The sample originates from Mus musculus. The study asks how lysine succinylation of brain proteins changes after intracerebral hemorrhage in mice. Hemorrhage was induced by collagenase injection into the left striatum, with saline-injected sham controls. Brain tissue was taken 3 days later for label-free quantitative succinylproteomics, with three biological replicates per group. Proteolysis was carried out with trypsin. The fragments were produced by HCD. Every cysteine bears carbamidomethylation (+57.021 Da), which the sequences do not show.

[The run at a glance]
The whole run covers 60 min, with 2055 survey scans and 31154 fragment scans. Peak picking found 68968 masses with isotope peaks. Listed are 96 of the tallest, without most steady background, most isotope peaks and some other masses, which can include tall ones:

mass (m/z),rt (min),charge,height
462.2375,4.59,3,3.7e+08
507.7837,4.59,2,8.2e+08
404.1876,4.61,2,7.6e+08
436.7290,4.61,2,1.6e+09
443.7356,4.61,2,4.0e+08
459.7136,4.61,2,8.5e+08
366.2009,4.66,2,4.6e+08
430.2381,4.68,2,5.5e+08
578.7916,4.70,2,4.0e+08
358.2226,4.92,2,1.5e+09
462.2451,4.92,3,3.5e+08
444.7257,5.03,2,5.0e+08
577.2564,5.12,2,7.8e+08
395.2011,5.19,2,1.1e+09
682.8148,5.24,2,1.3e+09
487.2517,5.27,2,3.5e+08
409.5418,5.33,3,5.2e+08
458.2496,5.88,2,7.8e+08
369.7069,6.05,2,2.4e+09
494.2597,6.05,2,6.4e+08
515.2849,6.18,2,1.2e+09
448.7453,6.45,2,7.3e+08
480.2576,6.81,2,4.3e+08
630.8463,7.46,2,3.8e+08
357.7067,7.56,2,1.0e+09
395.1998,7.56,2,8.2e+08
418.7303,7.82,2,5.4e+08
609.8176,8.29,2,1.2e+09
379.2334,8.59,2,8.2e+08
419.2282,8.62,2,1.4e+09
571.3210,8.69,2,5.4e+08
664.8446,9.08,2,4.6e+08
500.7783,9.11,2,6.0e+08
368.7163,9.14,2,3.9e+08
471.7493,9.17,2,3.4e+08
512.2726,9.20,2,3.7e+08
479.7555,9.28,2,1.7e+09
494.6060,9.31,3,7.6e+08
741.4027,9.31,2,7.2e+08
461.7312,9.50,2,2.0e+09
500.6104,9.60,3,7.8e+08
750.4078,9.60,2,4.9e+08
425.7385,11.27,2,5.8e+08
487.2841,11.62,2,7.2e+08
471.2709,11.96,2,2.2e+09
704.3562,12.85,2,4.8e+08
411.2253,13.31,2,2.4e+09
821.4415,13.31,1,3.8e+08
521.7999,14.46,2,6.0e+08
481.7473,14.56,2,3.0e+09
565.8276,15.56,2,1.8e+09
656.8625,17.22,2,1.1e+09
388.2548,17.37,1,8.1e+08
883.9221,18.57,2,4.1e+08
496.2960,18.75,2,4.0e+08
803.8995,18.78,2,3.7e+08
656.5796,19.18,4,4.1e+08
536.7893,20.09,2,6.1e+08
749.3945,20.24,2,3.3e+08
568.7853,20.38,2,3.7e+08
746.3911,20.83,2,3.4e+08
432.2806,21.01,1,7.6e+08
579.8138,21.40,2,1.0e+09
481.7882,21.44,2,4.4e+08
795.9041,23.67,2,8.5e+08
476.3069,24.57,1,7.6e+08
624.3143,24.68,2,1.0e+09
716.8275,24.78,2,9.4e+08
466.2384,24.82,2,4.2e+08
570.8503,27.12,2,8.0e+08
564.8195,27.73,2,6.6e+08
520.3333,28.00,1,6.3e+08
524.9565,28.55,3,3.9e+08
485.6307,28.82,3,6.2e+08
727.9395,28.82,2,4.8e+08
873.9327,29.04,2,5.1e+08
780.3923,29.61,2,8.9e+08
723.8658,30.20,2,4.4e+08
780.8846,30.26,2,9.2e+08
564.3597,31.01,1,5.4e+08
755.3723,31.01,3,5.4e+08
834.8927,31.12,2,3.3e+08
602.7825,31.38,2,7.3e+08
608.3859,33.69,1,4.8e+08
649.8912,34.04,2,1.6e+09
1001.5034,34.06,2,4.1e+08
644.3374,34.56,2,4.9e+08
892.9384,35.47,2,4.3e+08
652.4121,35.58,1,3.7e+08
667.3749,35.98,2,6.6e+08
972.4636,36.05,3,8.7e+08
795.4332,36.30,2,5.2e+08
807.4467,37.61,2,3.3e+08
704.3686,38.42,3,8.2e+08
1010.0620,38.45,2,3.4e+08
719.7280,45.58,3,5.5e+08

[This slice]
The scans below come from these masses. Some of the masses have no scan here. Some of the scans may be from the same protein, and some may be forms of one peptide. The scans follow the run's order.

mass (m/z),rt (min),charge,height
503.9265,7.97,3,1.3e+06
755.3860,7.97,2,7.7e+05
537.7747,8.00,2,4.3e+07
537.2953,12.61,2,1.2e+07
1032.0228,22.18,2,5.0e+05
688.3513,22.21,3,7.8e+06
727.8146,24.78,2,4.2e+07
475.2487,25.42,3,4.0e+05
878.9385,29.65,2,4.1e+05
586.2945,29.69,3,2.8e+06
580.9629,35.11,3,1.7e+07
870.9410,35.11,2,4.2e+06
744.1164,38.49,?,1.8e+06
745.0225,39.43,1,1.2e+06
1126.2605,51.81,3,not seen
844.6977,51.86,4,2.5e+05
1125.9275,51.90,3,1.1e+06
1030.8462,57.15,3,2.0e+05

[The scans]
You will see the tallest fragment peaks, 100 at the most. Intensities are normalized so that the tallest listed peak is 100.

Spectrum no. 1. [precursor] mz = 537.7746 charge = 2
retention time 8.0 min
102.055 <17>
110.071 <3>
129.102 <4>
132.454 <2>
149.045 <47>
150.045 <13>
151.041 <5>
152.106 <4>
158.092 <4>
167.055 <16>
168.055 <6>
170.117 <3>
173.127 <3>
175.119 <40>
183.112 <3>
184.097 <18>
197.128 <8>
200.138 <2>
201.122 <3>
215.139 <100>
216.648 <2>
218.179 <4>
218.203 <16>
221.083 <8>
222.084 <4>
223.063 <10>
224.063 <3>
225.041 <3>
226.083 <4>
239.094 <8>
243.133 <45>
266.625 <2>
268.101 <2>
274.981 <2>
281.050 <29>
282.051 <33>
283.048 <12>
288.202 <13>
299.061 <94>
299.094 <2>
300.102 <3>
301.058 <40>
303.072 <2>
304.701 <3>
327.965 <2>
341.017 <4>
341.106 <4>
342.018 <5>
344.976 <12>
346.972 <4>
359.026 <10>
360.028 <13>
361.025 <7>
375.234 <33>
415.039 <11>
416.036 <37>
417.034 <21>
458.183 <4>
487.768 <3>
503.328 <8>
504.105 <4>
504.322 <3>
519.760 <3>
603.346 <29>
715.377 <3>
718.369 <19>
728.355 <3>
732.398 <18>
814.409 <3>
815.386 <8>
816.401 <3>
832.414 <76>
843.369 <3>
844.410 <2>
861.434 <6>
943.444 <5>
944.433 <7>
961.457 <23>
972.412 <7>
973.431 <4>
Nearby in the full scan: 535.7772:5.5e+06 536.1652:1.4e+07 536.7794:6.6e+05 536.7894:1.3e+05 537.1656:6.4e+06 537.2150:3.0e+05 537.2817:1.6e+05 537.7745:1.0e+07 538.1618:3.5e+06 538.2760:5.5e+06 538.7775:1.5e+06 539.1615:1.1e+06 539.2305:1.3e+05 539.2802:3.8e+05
Labelled peaks:
y1: 175.119
y2: 288.202
y3: 375.234
y4: 603.346
y5: 718.369
y6: 832.414
y7: 961.457
b2: 243.133
y1-NH3: 158.092
y6-H2O: 814.409
y6-NH3: 815.386
y7-H2O: 943.444
y7-NH3: 944.433
a2: 215.139
immonium E: 102.055
Proposed sequence: LENDK(+100.02)SIR (almost certain, 99%)
Source protein: Enoyl-CoA delta isomerase 1, mitochondrial (Eci1, P42125)

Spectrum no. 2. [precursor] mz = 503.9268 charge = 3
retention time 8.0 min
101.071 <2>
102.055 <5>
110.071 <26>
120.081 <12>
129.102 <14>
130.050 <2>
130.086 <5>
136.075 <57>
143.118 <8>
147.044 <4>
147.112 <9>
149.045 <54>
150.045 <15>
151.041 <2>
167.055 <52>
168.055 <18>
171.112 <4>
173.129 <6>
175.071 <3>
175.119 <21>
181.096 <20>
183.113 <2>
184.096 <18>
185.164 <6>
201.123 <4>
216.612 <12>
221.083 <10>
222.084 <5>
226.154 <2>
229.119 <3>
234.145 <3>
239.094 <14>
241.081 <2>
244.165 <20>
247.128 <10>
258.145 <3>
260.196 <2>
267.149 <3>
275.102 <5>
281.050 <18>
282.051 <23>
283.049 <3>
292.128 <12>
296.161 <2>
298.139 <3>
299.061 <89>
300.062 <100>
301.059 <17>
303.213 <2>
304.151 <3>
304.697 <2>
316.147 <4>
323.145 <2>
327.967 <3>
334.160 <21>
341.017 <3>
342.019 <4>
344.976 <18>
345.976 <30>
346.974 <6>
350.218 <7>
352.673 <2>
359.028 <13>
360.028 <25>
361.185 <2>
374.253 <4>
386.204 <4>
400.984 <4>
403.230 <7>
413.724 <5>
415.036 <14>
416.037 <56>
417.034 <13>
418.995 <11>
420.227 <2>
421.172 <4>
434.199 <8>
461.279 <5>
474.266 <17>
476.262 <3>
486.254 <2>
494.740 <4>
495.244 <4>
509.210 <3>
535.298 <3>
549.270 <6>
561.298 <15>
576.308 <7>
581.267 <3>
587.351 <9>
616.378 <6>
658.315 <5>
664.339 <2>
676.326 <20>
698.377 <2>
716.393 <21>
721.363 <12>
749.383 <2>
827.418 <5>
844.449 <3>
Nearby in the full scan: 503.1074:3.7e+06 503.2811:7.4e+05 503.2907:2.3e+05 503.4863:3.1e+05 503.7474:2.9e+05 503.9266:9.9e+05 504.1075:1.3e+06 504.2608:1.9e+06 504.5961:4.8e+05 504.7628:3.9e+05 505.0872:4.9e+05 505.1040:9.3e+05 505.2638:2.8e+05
Labelled peaks:
y1: 175.119
y2: 403.230
y3: 474.266
y4: 561.298
y5: 676.326
b3: 350.218
b5: 535.298
b6: 664.339
b7: 721.363
b7++: 361.185
y2-NH3: 386.204
y5-H2O: 658.315
b7-NH3++: 352.673
a2: 185.164
immonium Q: 101.071
immonium E: 102.055
immonium H: 110.071
Proposed sequence: LVHGQEGLDSAK(+100.02)R (highly likely, 90%)
Source protein: Tyrosine--tRNA ligase, mitochondrial (Yars2, Q8BYL4)

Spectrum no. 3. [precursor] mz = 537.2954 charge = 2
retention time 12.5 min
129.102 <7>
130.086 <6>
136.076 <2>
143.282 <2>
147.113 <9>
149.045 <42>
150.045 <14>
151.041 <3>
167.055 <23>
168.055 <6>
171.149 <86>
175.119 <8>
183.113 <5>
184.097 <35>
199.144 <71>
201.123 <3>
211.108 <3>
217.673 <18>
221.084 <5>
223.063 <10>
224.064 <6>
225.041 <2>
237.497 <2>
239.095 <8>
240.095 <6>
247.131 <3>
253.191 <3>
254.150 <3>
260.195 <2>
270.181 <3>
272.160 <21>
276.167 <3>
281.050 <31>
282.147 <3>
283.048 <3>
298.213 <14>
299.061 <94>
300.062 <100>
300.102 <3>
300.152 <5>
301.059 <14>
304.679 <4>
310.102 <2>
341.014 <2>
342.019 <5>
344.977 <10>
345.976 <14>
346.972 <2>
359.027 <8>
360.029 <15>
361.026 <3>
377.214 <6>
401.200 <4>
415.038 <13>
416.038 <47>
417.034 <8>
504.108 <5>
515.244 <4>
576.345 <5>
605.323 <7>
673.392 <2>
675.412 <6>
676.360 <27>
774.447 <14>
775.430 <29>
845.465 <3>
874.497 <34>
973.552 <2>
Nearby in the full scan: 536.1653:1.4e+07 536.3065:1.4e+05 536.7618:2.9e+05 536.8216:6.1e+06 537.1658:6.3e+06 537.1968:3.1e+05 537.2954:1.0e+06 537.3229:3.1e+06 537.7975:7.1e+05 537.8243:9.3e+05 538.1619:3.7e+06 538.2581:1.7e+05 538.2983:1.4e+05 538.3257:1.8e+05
Labelled peaks:
y1: 147.113
y2: 260.195
y6: 673.392
y7: 774.447
y8: 845.465
b2: 300.152
b3: 401.200
y1-H2O: 129.102
y1-NH3: 130.086
b2-H2O: 282.147
a1: 201.123
a2: 272.160
Proposed sequence: K(+100.02)ATADNLIK (about even, 55%); alternatively anything else (about even, 45%)
Source protein: Enoyl-CoA delta isomerase 1, mitochondrial (Eci1, P42125), if the peptide is right

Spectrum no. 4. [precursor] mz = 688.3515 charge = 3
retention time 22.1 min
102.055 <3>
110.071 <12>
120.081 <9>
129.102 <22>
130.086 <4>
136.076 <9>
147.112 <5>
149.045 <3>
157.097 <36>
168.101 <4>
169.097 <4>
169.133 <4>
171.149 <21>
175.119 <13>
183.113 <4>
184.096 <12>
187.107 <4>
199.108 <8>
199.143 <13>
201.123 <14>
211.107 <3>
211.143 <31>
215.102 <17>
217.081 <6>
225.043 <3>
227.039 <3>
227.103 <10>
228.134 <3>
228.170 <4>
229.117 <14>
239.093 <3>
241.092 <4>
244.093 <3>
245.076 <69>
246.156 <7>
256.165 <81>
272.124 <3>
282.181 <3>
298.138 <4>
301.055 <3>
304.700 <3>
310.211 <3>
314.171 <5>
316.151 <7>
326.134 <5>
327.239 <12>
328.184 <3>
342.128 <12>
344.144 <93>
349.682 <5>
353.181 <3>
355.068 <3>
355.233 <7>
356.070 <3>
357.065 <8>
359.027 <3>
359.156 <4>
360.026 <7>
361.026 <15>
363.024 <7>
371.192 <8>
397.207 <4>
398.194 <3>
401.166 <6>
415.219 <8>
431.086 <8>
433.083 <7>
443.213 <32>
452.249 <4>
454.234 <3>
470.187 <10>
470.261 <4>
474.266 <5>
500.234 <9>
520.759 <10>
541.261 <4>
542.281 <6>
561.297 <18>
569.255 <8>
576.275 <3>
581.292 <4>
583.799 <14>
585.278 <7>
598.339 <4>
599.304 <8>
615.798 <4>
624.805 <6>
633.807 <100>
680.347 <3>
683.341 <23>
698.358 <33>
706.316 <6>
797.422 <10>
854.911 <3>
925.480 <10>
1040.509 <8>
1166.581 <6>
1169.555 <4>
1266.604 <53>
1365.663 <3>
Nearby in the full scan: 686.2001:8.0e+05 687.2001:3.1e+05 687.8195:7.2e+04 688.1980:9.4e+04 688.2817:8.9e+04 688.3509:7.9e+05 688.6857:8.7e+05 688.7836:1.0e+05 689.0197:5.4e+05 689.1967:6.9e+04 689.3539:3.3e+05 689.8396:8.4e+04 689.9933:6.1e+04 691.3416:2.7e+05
Labelled peaks:
y1: 175.119
y2: 246.156
y3: 474.266
y4: 561.297
y5: 698.358
y5++: 349.682
y6: 797.422
y7: 925.480
y8: 1040.509
y8++: 520.759
y9: 1169.555
y9++: 585.278
y10++: 633.807
y11++: 683.341
y14++: 854.911
b2: 157.097
b3: 256.165
b4: 355.233
b5: 470.261
b6: 599.304
y5-H2O: 680.347
y9-H2O++: 576.275
y10-H2O++: 624.805
b5-H2O: 452.249
b6-H2O: 581.292
a2: 129.102
a3: 228.170
a4: 327.239
int. VV-CO: 171.149
int. VD-CO: 187.107
int. PE-CO: 199.108
int. VV: 199.143
int. EV-CO: 201.123
int. EV-H2O: 211.107
int. VD: 215.102
int. DE-CO: 217.081
int. PE: 227.103
int. QV: 228.134
int. EV: 229.117
int. DQ: 244.093
int. DE: 245.076
int. SK(+100.02)-H2O: 298.138
int. VVD: 314.171
int. SK(+100.02): 316.151
int. VDE-H2O: 326.134
int. EVV: 328.184
int. PED: 342.128
int. VDE: 344.144
int. GVVD: 371.192
int. VVDE: 443.213
int. PEDQ: 470.187
int. PEDQV: 569.255
int. PEDQVH: 706.316
immonium E: 102.055
immonium H: 110.071
Proposed sequence: VGVVDEVVPEDQVHSK(+100.02)AR (almost certain, 99%)
Source protein: Enoyl-CoA delta isomerase 1, mitochondrial (Eci1, P42125)

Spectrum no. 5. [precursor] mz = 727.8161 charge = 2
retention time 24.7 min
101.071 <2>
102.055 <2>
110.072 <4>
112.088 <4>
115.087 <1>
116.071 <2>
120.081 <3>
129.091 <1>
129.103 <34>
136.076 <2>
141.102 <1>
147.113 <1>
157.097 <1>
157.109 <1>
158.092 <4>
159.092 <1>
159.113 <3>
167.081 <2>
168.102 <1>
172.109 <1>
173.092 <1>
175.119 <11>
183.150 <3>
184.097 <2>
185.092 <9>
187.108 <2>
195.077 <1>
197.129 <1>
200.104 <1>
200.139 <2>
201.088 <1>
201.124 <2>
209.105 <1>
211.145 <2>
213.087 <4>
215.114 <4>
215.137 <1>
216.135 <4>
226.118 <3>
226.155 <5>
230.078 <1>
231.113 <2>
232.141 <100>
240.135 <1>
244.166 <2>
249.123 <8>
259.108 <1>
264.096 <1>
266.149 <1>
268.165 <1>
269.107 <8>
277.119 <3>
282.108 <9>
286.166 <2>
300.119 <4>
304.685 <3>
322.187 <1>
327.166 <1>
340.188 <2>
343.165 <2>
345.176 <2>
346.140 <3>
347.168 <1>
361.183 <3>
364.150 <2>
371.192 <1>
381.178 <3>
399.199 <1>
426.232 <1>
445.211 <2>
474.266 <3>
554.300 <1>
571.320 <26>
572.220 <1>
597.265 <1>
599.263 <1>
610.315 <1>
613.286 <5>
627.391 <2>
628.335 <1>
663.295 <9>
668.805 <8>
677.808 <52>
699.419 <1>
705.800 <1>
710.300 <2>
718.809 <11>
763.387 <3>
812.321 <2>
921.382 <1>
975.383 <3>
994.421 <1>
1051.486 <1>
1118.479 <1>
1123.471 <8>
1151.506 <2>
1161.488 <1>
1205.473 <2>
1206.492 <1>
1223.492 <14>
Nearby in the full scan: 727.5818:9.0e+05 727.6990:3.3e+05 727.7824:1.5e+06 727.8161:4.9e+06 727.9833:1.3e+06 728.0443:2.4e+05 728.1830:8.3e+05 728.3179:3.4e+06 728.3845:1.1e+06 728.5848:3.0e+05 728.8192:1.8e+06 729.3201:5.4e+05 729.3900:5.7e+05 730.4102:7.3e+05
Labelled peaks: none made
Proposed sequence: not identified

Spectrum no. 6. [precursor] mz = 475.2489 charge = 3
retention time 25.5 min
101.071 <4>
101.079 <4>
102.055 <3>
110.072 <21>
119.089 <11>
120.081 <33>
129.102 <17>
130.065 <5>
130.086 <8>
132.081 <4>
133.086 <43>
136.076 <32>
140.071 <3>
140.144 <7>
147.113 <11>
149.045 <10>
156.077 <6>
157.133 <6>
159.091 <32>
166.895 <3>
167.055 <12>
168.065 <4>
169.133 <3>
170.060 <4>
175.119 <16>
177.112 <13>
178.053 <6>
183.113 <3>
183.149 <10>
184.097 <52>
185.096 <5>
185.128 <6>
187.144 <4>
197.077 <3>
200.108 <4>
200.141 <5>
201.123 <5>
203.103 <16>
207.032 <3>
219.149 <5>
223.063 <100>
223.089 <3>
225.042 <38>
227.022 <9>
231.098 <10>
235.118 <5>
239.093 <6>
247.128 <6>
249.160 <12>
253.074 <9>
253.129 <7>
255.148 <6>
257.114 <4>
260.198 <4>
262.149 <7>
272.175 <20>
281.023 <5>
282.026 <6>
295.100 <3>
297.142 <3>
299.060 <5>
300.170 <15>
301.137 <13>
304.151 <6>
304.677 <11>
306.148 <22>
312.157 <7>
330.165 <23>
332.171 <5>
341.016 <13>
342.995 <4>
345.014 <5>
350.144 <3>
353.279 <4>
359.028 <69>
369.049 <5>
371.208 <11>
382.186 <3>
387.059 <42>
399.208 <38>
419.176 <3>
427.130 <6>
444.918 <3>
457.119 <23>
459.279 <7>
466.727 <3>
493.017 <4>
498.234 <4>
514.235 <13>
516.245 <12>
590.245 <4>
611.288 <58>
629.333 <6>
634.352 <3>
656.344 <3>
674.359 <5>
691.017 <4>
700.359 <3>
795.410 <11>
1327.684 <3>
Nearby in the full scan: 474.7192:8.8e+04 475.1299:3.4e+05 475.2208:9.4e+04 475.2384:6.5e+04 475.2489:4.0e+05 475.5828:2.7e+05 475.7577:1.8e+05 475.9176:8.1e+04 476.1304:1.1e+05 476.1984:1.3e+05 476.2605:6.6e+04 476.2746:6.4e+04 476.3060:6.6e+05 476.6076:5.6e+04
Labelled peaks:
y1: 175.119
y2: 262.149
y3: 399.208
y3++: 200.108
y4: 514.235
y5: 611.288
y5++: 306.148
y7: 795.410
b2: 330.165
b3: 516.245
b4: 629.333
b5: 700.359
y3-NH3: 382.186
y5-H2O++: 297.142
b2-H2O: 312.157
b3-H2O: 498.234
int. PDH: 350.144
int. WLA: 371.208
immonium H: 110.072
immonium W: 159.091
Proposed sequence: TK(+100.02)WLAIPDHSR (highly likely, 90%)
Source protein: Enoyl-CoA delta isomerase 1, mitochondrial (Eci1, P42125)

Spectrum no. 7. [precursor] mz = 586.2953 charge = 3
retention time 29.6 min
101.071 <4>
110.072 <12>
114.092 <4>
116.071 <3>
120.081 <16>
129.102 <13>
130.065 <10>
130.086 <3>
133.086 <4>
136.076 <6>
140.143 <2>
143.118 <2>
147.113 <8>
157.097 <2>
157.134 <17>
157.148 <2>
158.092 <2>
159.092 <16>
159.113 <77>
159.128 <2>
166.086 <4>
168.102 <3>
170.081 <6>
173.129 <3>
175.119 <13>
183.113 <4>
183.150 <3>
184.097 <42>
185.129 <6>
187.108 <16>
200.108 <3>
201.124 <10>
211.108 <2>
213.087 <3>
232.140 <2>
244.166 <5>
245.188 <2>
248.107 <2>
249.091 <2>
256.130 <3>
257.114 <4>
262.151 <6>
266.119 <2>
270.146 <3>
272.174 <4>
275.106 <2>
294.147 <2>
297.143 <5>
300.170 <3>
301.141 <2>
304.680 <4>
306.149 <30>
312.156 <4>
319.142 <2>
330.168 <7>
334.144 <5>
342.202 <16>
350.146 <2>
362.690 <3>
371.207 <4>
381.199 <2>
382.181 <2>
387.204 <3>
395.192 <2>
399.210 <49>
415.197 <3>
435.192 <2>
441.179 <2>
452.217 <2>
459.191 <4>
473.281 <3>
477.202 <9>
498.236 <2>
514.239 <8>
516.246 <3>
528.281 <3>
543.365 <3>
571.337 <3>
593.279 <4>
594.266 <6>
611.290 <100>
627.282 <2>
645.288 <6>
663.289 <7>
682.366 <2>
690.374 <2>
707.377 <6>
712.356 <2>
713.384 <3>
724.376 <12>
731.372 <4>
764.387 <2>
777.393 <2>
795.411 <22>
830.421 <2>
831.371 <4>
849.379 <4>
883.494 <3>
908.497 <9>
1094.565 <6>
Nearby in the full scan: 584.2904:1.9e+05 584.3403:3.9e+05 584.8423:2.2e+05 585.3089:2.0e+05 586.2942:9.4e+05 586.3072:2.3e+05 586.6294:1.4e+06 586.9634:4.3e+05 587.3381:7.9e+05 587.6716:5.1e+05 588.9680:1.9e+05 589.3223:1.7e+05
Compared with scan 6, this peptide measures about 333.14 Da heavier. Recurring here: scan 6's y1, y2, y3, y3++, y4, y5, y5++ and y7. Moved by the same mass: that scan's b3 to 849.379 (b6 here).
Labelled peaks:
y1: 175.119
y2: 262.151
y3: 399.210
y3++: 200.108
y4: 514.239
y5: 611.290
y5++: 306.149
y6: 724.376
y6++: 362.690
y7: 795.411
y8: 908.497
y9: 1094.565
b2: 187.108
b3: 334.144
b4: 435.192
b6: 849.379
y1-NH3: 158.092
y3-H2O: 381.199
y3-NH3: 382.181
y5-H2O: 593.279
y5-NH3: 594.266
y5-H2O++: 297.143
y7-H2O: 777.393
b3-CH4SO: 270.146
b5-H2O: 645.288
b6-H2O: 831.371
a2: 159.113
int. LA-CO: 157.134
int. LA: 185.129
int. PD: 213.087
int. M(+15.99)T: 249.091
int. WL-CO: 272.174
int. WL: 300.170
int. TK(+100.02)-H2O: 312.156
int. TK(+100.02): 330.168
int. PDH: 350.146
int. WLA: 371.207
int. K(+100.02)W-CO: 387.204
int. K(+100.02)W: 415.197
int. M(+15.99)TK(+100.02)-H2O: 459.191
int. M(+15.99)TK(+100.02): 477.202
int. TK(+100.02)W-H2O: 498.236
int. TK(+100.02)W: 516.246
int. K(+100.02)WL: 528.281
immonium H: 110.072
immonium W: 159.092
Proposed sequence: SVM(+15.99)TK(+100.02)WLAIPDHSR (almost certain, 99%)
Source protein: Enoyl-CoA delta isomerase 1, mitochondrial (Eci1, P42125)

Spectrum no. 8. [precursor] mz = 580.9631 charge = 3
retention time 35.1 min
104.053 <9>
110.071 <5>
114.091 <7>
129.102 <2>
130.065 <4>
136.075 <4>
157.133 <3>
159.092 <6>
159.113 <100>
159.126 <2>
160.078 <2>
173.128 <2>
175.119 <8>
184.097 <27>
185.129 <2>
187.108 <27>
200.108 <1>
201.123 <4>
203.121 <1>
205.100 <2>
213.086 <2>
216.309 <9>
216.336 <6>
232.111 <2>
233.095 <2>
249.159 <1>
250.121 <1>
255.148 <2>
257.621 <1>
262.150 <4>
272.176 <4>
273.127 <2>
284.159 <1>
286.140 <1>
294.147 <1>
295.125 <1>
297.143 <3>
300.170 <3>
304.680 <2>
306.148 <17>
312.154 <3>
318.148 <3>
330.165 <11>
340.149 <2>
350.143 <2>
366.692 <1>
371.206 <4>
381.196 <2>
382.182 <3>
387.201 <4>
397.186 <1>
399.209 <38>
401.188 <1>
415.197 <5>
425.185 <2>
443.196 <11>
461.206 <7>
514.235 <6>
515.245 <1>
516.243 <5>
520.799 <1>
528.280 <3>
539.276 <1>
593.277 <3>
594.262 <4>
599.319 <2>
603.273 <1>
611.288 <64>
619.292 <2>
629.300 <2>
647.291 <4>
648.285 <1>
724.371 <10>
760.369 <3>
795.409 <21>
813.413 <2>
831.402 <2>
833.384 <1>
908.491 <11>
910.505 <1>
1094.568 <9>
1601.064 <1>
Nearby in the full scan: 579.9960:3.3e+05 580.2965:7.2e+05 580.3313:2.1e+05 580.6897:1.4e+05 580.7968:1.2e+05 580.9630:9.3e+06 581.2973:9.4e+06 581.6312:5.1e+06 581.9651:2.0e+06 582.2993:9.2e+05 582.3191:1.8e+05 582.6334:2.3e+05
Against scan 7, the neutral mass is about 16.00 Da lighter. Shared peaks include that scan's y3++, y4, y5, y5++, y6, y7, y8 and y9. Moved by the same mass: that scan's b3 to 318.148, b6 to 833.384.
Labelled peaks:
y1: 175.119
y2: 262.150
y3: 399.209
y3++: 200.108
y4: 514.235
y4++: 257.621
y5: 611.288
y5++: 306.148
y6: 724.371
y7: 795.409
y8: 908.491
y9: 1094.568
b2: 187.108
b3: 318.148
b6: 833.384
y3-H2O: 381.196
y3-NH3: 382.182
y5-H2O: 593.277
y5-NH3: 594.262
y5-H2O++: 297.143
y9-NH3++: 539.276
b4-H2O: 401.188
b5-H2O: 629.300
a2: 159.113
int. LA-CO: 157.133
int. LA: 185.129
int. MT-CO: 205.100
int. PD: 213.086
int. MT: 233.095
int. WL-CO: 272.176
int. WL: 300.170
int. TK(+100.02)-H2O: 312.154
int. TK(+100.02): 330.165
int. PDH: 350.143
int. WLA: 371.206
int. K(+100.02)W-CO: 387.201
int. K(+100.02)W: 415.197
int. MTK(+100.02)-H2O: 443.196
int. MTK(+100.02): 461.206
int. TK(+100.02)W: 516.243
int. K(+100.02)WL: 528.280
int. K(+100.02)WLA: 599.319
immonium M: 104.053
immonium H: 110.071
immonium W: 159.092
Proposed sequence: SVMTK(+100.02)WLAIPDHSR (almost certain, 99%)
Source protein: Enoyl-CoA delta isomerase 1, mitochondrial (Eci1, P42125)

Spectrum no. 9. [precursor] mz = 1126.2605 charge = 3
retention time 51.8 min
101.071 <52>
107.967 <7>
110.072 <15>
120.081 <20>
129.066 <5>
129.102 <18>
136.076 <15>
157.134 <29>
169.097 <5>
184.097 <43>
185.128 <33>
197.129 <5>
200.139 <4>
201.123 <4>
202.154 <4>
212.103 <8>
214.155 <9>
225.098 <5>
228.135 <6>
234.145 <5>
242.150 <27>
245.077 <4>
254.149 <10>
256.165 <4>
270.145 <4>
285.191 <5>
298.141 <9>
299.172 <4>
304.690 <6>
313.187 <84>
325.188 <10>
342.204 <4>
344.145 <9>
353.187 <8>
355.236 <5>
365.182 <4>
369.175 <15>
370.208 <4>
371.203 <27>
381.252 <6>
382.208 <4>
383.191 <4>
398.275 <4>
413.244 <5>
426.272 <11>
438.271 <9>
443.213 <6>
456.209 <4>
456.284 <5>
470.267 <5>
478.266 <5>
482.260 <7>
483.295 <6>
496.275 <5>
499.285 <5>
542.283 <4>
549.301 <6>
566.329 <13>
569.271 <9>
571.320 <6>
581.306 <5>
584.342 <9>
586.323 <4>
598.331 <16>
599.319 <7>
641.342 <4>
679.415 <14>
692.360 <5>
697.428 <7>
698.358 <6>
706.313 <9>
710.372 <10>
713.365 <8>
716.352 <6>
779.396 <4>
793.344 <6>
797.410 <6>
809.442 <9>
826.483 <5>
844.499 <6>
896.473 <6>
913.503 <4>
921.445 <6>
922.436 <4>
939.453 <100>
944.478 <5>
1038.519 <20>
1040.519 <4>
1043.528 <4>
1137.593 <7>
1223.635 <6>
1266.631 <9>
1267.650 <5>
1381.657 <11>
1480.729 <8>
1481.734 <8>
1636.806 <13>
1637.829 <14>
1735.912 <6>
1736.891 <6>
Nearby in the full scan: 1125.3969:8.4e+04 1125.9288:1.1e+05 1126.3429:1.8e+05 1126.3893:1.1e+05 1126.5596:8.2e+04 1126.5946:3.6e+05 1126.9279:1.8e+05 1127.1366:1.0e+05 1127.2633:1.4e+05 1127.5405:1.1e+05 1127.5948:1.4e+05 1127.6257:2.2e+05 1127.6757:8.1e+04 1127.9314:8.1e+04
Labelled peaks:
y2: 234.145
y3: 371.203
y4: 470.267
y5: 598.331
y6: 713.365
y8: 939.453
y9: 1038.519
y10: 1137.593
y11: 1266.631
y12: 1381.657
y13: 1480.729
y15: 1636.806
b2: 185.128
b3: 313.187
b4: 426.272
b5: 483.295
b6: 584.342
b7: 697.428
b8: 844.499
y1-H2O: 129.102
y5-NH3: 581.306
y8-H2O: 921.445
y8-NH3: 922.436
b6-H2O: 566.329
b7-H2O: 679.415
b8-H2O: 826.483
b9-H2O: 913.503
a2: 157.134
a3: 285.191
a4: 398.275
int. PA: 169.097
int. VP: 197.129
int. QV-CO: 200.139
int. LQ-CO: 214.155
int. HS: 225.098
int. QV: 228.135
int. LQ: 242.150
int. DE: 245.077
int. VGV: 256.165
int. PAE: 298.141
int. QLG: 299.172
int. LK(+100.02): 342.204
int. VDE: 344.145
int. LQL: 355.236
int. PAEA: 369.175
int. VVDE: 443.213
int. PAEAL: 482.260
int. EALK(+100.02): 542.283
int. PEDQVH: 706.313
int. PAEALK(+100.02): 710.372
immonium Q: 101.071
immonium H: 110.072
immonium F: 120.081
y13 isotope: 1481.734
Proposed sequence: ALQLGTLFSPAEALK(+100.02)VGVVDEVVPEDQVHSK picked at isotope +1 (highly likely, 90%)
Source protein: Enoyl-CoA delta isomerase 1, mitochondrial (Eci1, P42125)

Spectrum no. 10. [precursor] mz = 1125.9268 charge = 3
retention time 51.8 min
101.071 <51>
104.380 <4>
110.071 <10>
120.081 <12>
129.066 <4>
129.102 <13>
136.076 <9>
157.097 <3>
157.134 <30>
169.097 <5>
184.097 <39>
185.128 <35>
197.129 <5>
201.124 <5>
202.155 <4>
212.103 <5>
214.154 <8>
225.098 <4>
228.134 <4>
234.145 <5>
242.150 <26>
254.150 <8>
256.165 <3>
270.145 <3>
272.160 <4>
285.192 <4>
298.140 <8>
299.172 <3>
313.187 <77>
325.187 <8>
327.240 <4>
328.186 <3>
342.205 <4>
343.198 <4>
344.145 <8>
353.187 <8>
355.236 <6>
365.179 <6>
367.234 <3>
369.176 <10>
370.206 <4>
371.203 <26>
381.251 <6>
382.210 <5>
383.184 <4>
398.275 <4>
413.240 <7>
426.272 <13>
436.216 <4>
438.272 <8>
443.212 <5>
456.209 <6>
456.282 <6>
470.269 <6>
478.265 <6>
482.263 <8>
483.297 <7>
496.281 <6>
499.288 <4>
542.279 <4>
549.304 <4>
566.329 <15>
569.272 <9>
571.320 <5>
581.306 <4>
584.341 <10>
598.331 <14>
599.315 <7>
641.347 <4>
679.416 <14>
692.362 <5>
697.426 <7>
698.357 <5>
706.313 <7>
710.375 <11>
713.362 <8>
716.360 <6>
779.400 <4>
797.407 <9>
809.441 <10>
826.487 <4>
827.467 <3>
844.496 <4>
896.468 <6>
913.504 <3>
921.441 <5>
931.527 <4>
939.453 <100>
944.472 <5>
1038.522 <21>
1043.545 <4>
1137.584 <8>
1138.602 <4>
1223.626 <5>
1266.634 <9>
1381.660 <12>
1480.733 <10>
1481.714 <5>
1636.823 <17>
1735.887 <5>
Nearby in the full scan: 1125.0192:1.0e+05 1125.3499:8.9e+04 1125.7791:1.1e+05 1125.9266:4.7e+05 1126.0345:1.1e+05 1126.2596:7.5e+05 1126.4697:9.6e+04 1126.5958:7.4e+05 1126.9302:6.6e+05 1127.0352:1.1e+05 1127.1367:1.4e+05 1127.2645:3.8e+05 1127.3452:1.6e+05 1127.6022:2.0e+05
Labelled peaks:
y2: 234.145
y3: 371.203
y4: 470.269
y5: 598.331
y6: 713.362
y8: 939.453
y9: 1038.522
y10: 1137.584
y11: 1266.634
y12: 1381.660
y13: 1480.733
y15: 1636.823
y16: 1735.887
b2: 185.128
b3: 313.187
b4: 426.272
b5: 483.297
b6: 584.341
b7: 697.426
b8: 844.496
b9: 931.527
y1-H2O: 129.102
y5-NH3: 581.306
y8-H2O: 921.441
b6-H2O: 566.329
b7-H2O: 679.416
b8-H2O: 826.487
b8-NH3: 827.467
a2: 157.134
a3: 285.192
a4: 398.275
int. VG: 157.097
int. PA: 169.097
int. VP: 197.129
int. LQ-CO: 214.154
int. HS: 225.098
int. QV: 228.134
int. LQ: 242.150
int. LGT-H2O: 254.150
int. VGV: 256.165
int. LGT: 272.160
int. PAE: 298.140
int. QLG: 299.172
int. K(+100.02)V: 328.186
int. LK(+100.02): 342.205
int. VDE: 344.145
int. LQL: 355.236
int. PAEA: 369.176
int. ALK(+100.02): 413.240
int. VVDE: 443.212
int. PAEAL: 482.263
int. EALK(+100.02): 542.279
int. PEDQVH: 706.313
int. PAEALK(+100.02): 710.375
immonium Q: 101.071
immonium H: 110.071
immonium F: 120.081
Proposed sequence: ALQLGTLFSPAEALK(+100.02)VGVVDEVVPEDQVHSK (almost certain, 99%)
Source protein: Enoyl-CoA delta isomerase 1, mitochondrial (Eci1, P42125)

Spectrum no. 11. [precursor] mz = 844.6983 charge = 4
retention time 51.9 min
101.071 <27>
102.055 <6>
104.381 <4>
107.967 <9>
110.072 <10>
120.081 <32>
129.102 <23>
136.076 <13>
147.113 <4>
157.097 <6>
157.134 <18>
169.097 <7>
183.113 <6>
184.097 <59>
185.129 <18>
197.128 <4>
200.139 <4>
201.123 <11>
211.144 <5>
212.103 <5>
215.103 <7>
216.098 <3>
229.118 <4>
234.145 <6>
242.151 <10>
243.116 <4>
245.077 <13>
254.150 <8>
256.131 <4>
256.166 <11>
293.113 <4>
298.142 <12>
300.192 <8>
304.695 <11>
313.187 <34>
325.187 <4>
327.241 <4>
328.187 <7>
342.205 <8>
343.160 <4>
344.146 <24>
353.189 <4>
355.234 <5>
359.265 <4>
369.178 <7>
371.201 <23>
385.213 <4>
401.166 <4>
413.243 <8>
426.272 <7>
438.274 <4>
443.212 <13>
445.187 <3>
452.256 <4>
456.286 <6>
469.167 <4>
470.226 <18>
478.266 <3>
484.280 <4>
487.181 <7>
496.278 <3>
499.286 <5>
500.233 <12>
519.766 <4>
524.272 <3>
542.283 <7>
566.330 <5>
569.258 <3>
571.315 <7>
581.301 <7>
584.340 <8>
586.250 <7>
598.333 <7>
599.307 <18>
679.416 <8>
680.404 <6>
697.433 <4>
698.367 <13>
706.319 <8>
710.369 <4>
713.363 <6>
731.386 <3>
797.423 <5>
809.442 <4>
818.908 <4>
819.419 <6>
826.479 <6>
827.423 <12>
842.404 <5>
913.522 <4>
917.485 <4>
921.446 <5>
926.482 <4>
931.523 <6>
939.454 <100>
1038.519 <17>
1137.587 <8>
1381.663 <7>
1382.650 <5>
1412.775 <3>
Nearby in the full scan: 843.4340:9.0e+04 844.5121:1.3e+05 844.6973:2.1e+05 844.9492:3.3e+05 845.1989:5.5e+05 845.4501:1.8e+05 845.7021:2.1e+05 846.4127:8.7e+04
The same neutral mass as scan 10, in a different charge state and at about the same time. The peaks in common include scan 10's y2, y3, y5, y6, y8, y9, y10 and y12.
Labelled peaks:
y1: 147.113
y2: 234.145
y3: 371.201
y5: 598.333
y6: 713.363
y7: 842.404
y8: 939.454
y8++: 470.226
y9: 1038.519
y9++: 519.766
y10: 1137.587
y12: 1381.663
y15++: 818.908
b2: 185.129
b3: 313.187
b4: 426.272
b6: 584.340
b7: 697.433
b9: 931.523
b14: 1412.775
y1-H2O: 129.102
y3-H2O: 353.189
y4-H2O: 452.256
y5-NH3: 581.301
y8-H2O: 921.446
b6-H2O: 566.330
b7-H2O: 679.416
b7-NH3: 680.404
b8-H2O: 826.479
b9-H2O: 913.522
a2: 157.134
int. VG: 157.097
int. PA: 169.097
int. VP: 197.128
int. EV-CO: 201.123
int. VD: 215.103
int. EV: 229.118
int. LQ: 242.151
int. DE: 245.077
int. SPA: 256.131
int. VGV: 256.166
int. PAE: 298.142
int. K(+100.02)V-CO: 300.192
int. K(+100.02)V: 328.187
int. LK(+100.02): 342.205
int. DQV: 343.160
int. VDE: 344.146
int. LQL: 355.234
int. PAEA: 369.178
int. ALK(+100.02): 413.243
int. VVDE: 443.212
int. K(+100.02)VGV: 484.280
int. EALK(+100.02): 542.283
int. PEDQV: 569.258
int. PEDQVH: 706.319
int. PAEALK(+100.02): 710.369
immonium Q: 101.071
immonium E: 102.055
immonium H: 110.072
immonium F: 120.081
Proposed sequence: ALQLGTLFSPAEALK(+100.02)VGVVDEVVPEDQVHSK (almost certain, 99%)
Source protein: Enoyl-CoA delta isomerase 1, mitochondrial (Eci1, P42125)

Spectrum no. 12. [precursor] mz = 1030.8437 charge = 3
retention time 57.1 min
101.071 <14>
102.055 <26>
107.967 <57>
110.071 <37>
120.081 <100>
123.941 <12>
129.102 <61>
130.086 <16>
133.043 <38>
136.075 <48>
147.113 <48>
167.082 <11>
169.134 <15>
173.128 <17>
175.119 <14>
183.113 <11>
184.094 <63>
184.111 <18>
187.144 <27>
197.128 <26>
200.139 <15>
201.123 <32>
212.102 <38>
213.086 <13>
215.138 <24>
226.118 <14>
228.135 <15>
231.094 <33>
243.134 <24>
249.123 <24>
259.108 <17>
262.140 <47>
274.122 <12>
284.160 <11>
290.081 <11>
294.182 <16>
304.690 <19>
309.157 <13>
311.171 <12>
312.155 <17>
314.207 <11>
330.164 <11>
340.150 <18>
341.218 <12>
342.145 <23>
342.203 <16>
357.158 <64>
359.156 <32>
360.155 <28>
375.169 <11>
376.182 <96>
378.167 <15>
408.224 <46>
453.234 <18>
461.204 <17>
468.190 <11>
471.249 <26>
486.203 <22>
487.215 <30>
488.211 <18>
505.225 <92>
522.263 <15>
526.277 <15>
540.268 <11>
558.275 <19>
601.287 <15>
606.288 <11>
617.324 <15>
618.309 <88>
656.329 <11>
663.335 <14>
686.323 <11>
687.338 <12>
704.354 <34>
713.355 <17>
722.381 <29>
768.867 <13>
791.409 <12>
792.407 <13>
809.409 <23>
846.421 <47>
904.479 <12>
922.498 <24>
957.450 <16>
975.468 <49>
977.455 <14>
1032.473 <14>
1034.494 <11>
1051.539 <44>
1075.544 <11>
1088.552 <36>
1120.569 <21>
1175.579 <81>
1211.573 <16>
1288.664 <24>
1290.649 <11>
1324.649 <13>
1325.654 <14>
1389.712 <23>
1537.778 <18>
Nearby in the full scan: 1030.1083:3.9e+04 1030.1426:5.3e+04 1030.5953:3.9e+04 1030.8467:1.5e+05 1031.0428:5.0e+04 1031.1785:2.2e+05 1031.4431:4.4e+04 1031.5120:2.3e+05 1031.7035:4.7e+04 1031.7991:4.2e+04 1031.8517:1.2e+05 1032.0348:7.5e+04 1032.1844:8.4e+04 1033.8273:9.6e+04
Labelled peaks:
y1: 147.113
y2: 262.140
y3: 376.182
y4: 505.225
y5: 618.309
y6: 846.421
y7: 975.468
y8: 1088.552
y9: 1175.579
y10: 1288.664
y11: 1389.712
b2: 212.102
b3: 309.157
b4: 408.224
b5: 522.263
b7: 722.381
b8: 809.409
b9: 922.498
b10: 1051.539
b11: 1211.573
b12: 1324.649
y1-H2O: 129.102
y1-NH3: 130.086
y3-NH3: 359.156
y4-H2O: 487.215
y5-NH3: 601.287
y7-H2O: 957.450
b8-H2O: 791.409
b9-H2O: 904.479
a2: 184.111
int. PV-CO: 169.134
int. SL-CO: 173.128
int. SL-H2O: 183.113
int. LT-CO: 187.144
int. PV: 197.128
int. SL: 201.123
int. LT: 215.138
int. LE: 243.134
int. FT: 249.123
int. CL: 274.122
int. EC: 290.081
int. PPV: 294.182
int. PVN: 311.171
int. SLE-H2O: 312.155
int. LSL: 314.207
int. SLE: 330.164
int. K(+100.02)L: 342.203
int. CLT-H2O: 357.158
int. TEF-H2O: 360.155
int. CLT: 375.169
int. TEF: 378.167
int. SLEK(+100.02): 558.275
immonium E: 102.055
immonium F: 120.081
immonium C(cam): 133.043
b12 isotope: 1325.654
Proposed sequence: NPPVNSLSLECLTEFTISLEK(+100.02)LENDK (almost certain, 98%)
Source protein: Enoyl-CoA delta isomerase 1, mitochondrial (Eci1, P42125)

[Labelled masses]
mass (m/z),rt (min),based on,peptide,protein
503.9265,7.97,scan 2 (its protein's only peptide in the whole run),LVHGQEGLDSAK(+100.02)R,Yars2 (rests on one peptide)
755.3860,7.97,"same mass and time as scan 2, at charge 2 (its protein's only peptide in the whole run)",LVHGQEGLDSAK(+100.02)R,Yars2 (rests on one peptide)
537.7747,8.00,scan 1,LENDK(+100.02)SIR,Eci1
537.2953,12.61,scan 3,K(+100.02)ATADNLIK (uncertain),"Eci1, if the peptide is right"
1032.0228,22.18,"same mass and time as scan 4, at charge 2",VGVVDEVVPEDQVHSK(+100.02)AR,Eci1
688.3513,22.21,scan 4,VGVVDEVVPEDQVHSK(+100.02)AR,Eci1
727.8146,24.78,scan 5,unlabelled,-
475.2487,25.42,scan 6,TK(+100.02)WLAIPDHSR,Eci1
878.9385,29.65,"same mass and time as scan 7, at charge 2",SVM(+15.99)TK(+100.02)WLAIPDHSR,Eci1
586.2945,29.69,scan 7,SVM(+15.99)TK(+100.02)WLAIPDHSR,Eci1
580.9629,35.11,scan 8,SVMTK(+100.02)WLAIPDHSR,Eci1
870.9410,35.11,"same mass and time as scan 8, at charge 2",SVMTK(+100.02)WLAIPDHSR,Eci1
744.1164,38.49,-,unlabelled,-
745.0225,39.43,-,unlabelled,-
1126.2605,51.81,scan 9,ALQLGTLFSPAEALK(+100.02)VGVVDEVVPEDQVHSK picked at isotope +1,Eci1
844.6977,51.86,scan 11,ALQLGTLFSPAEALK(+100.02)VGVVDEVVPEDQVHSK,Eci1
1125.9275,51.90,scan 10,ALQLGTLFSPAEALK(+100.02)VGVVDEVVPEDQVHSK,Eci1
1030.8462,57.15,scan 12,NPPVNSLSLECLTEFTISLEK(+100.02)LENDK,Eci1

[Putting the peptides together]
- Scans 1, 4, 6, 7, 8, 9, 10, 11 and 12: 6 peptides of Enoyl-CoA delta isomerase 1, mitochondrial (Eci1, P42125). These scans cover residues 51-79 and 192-238 of its 289 residues. Scan 3 may belong here too.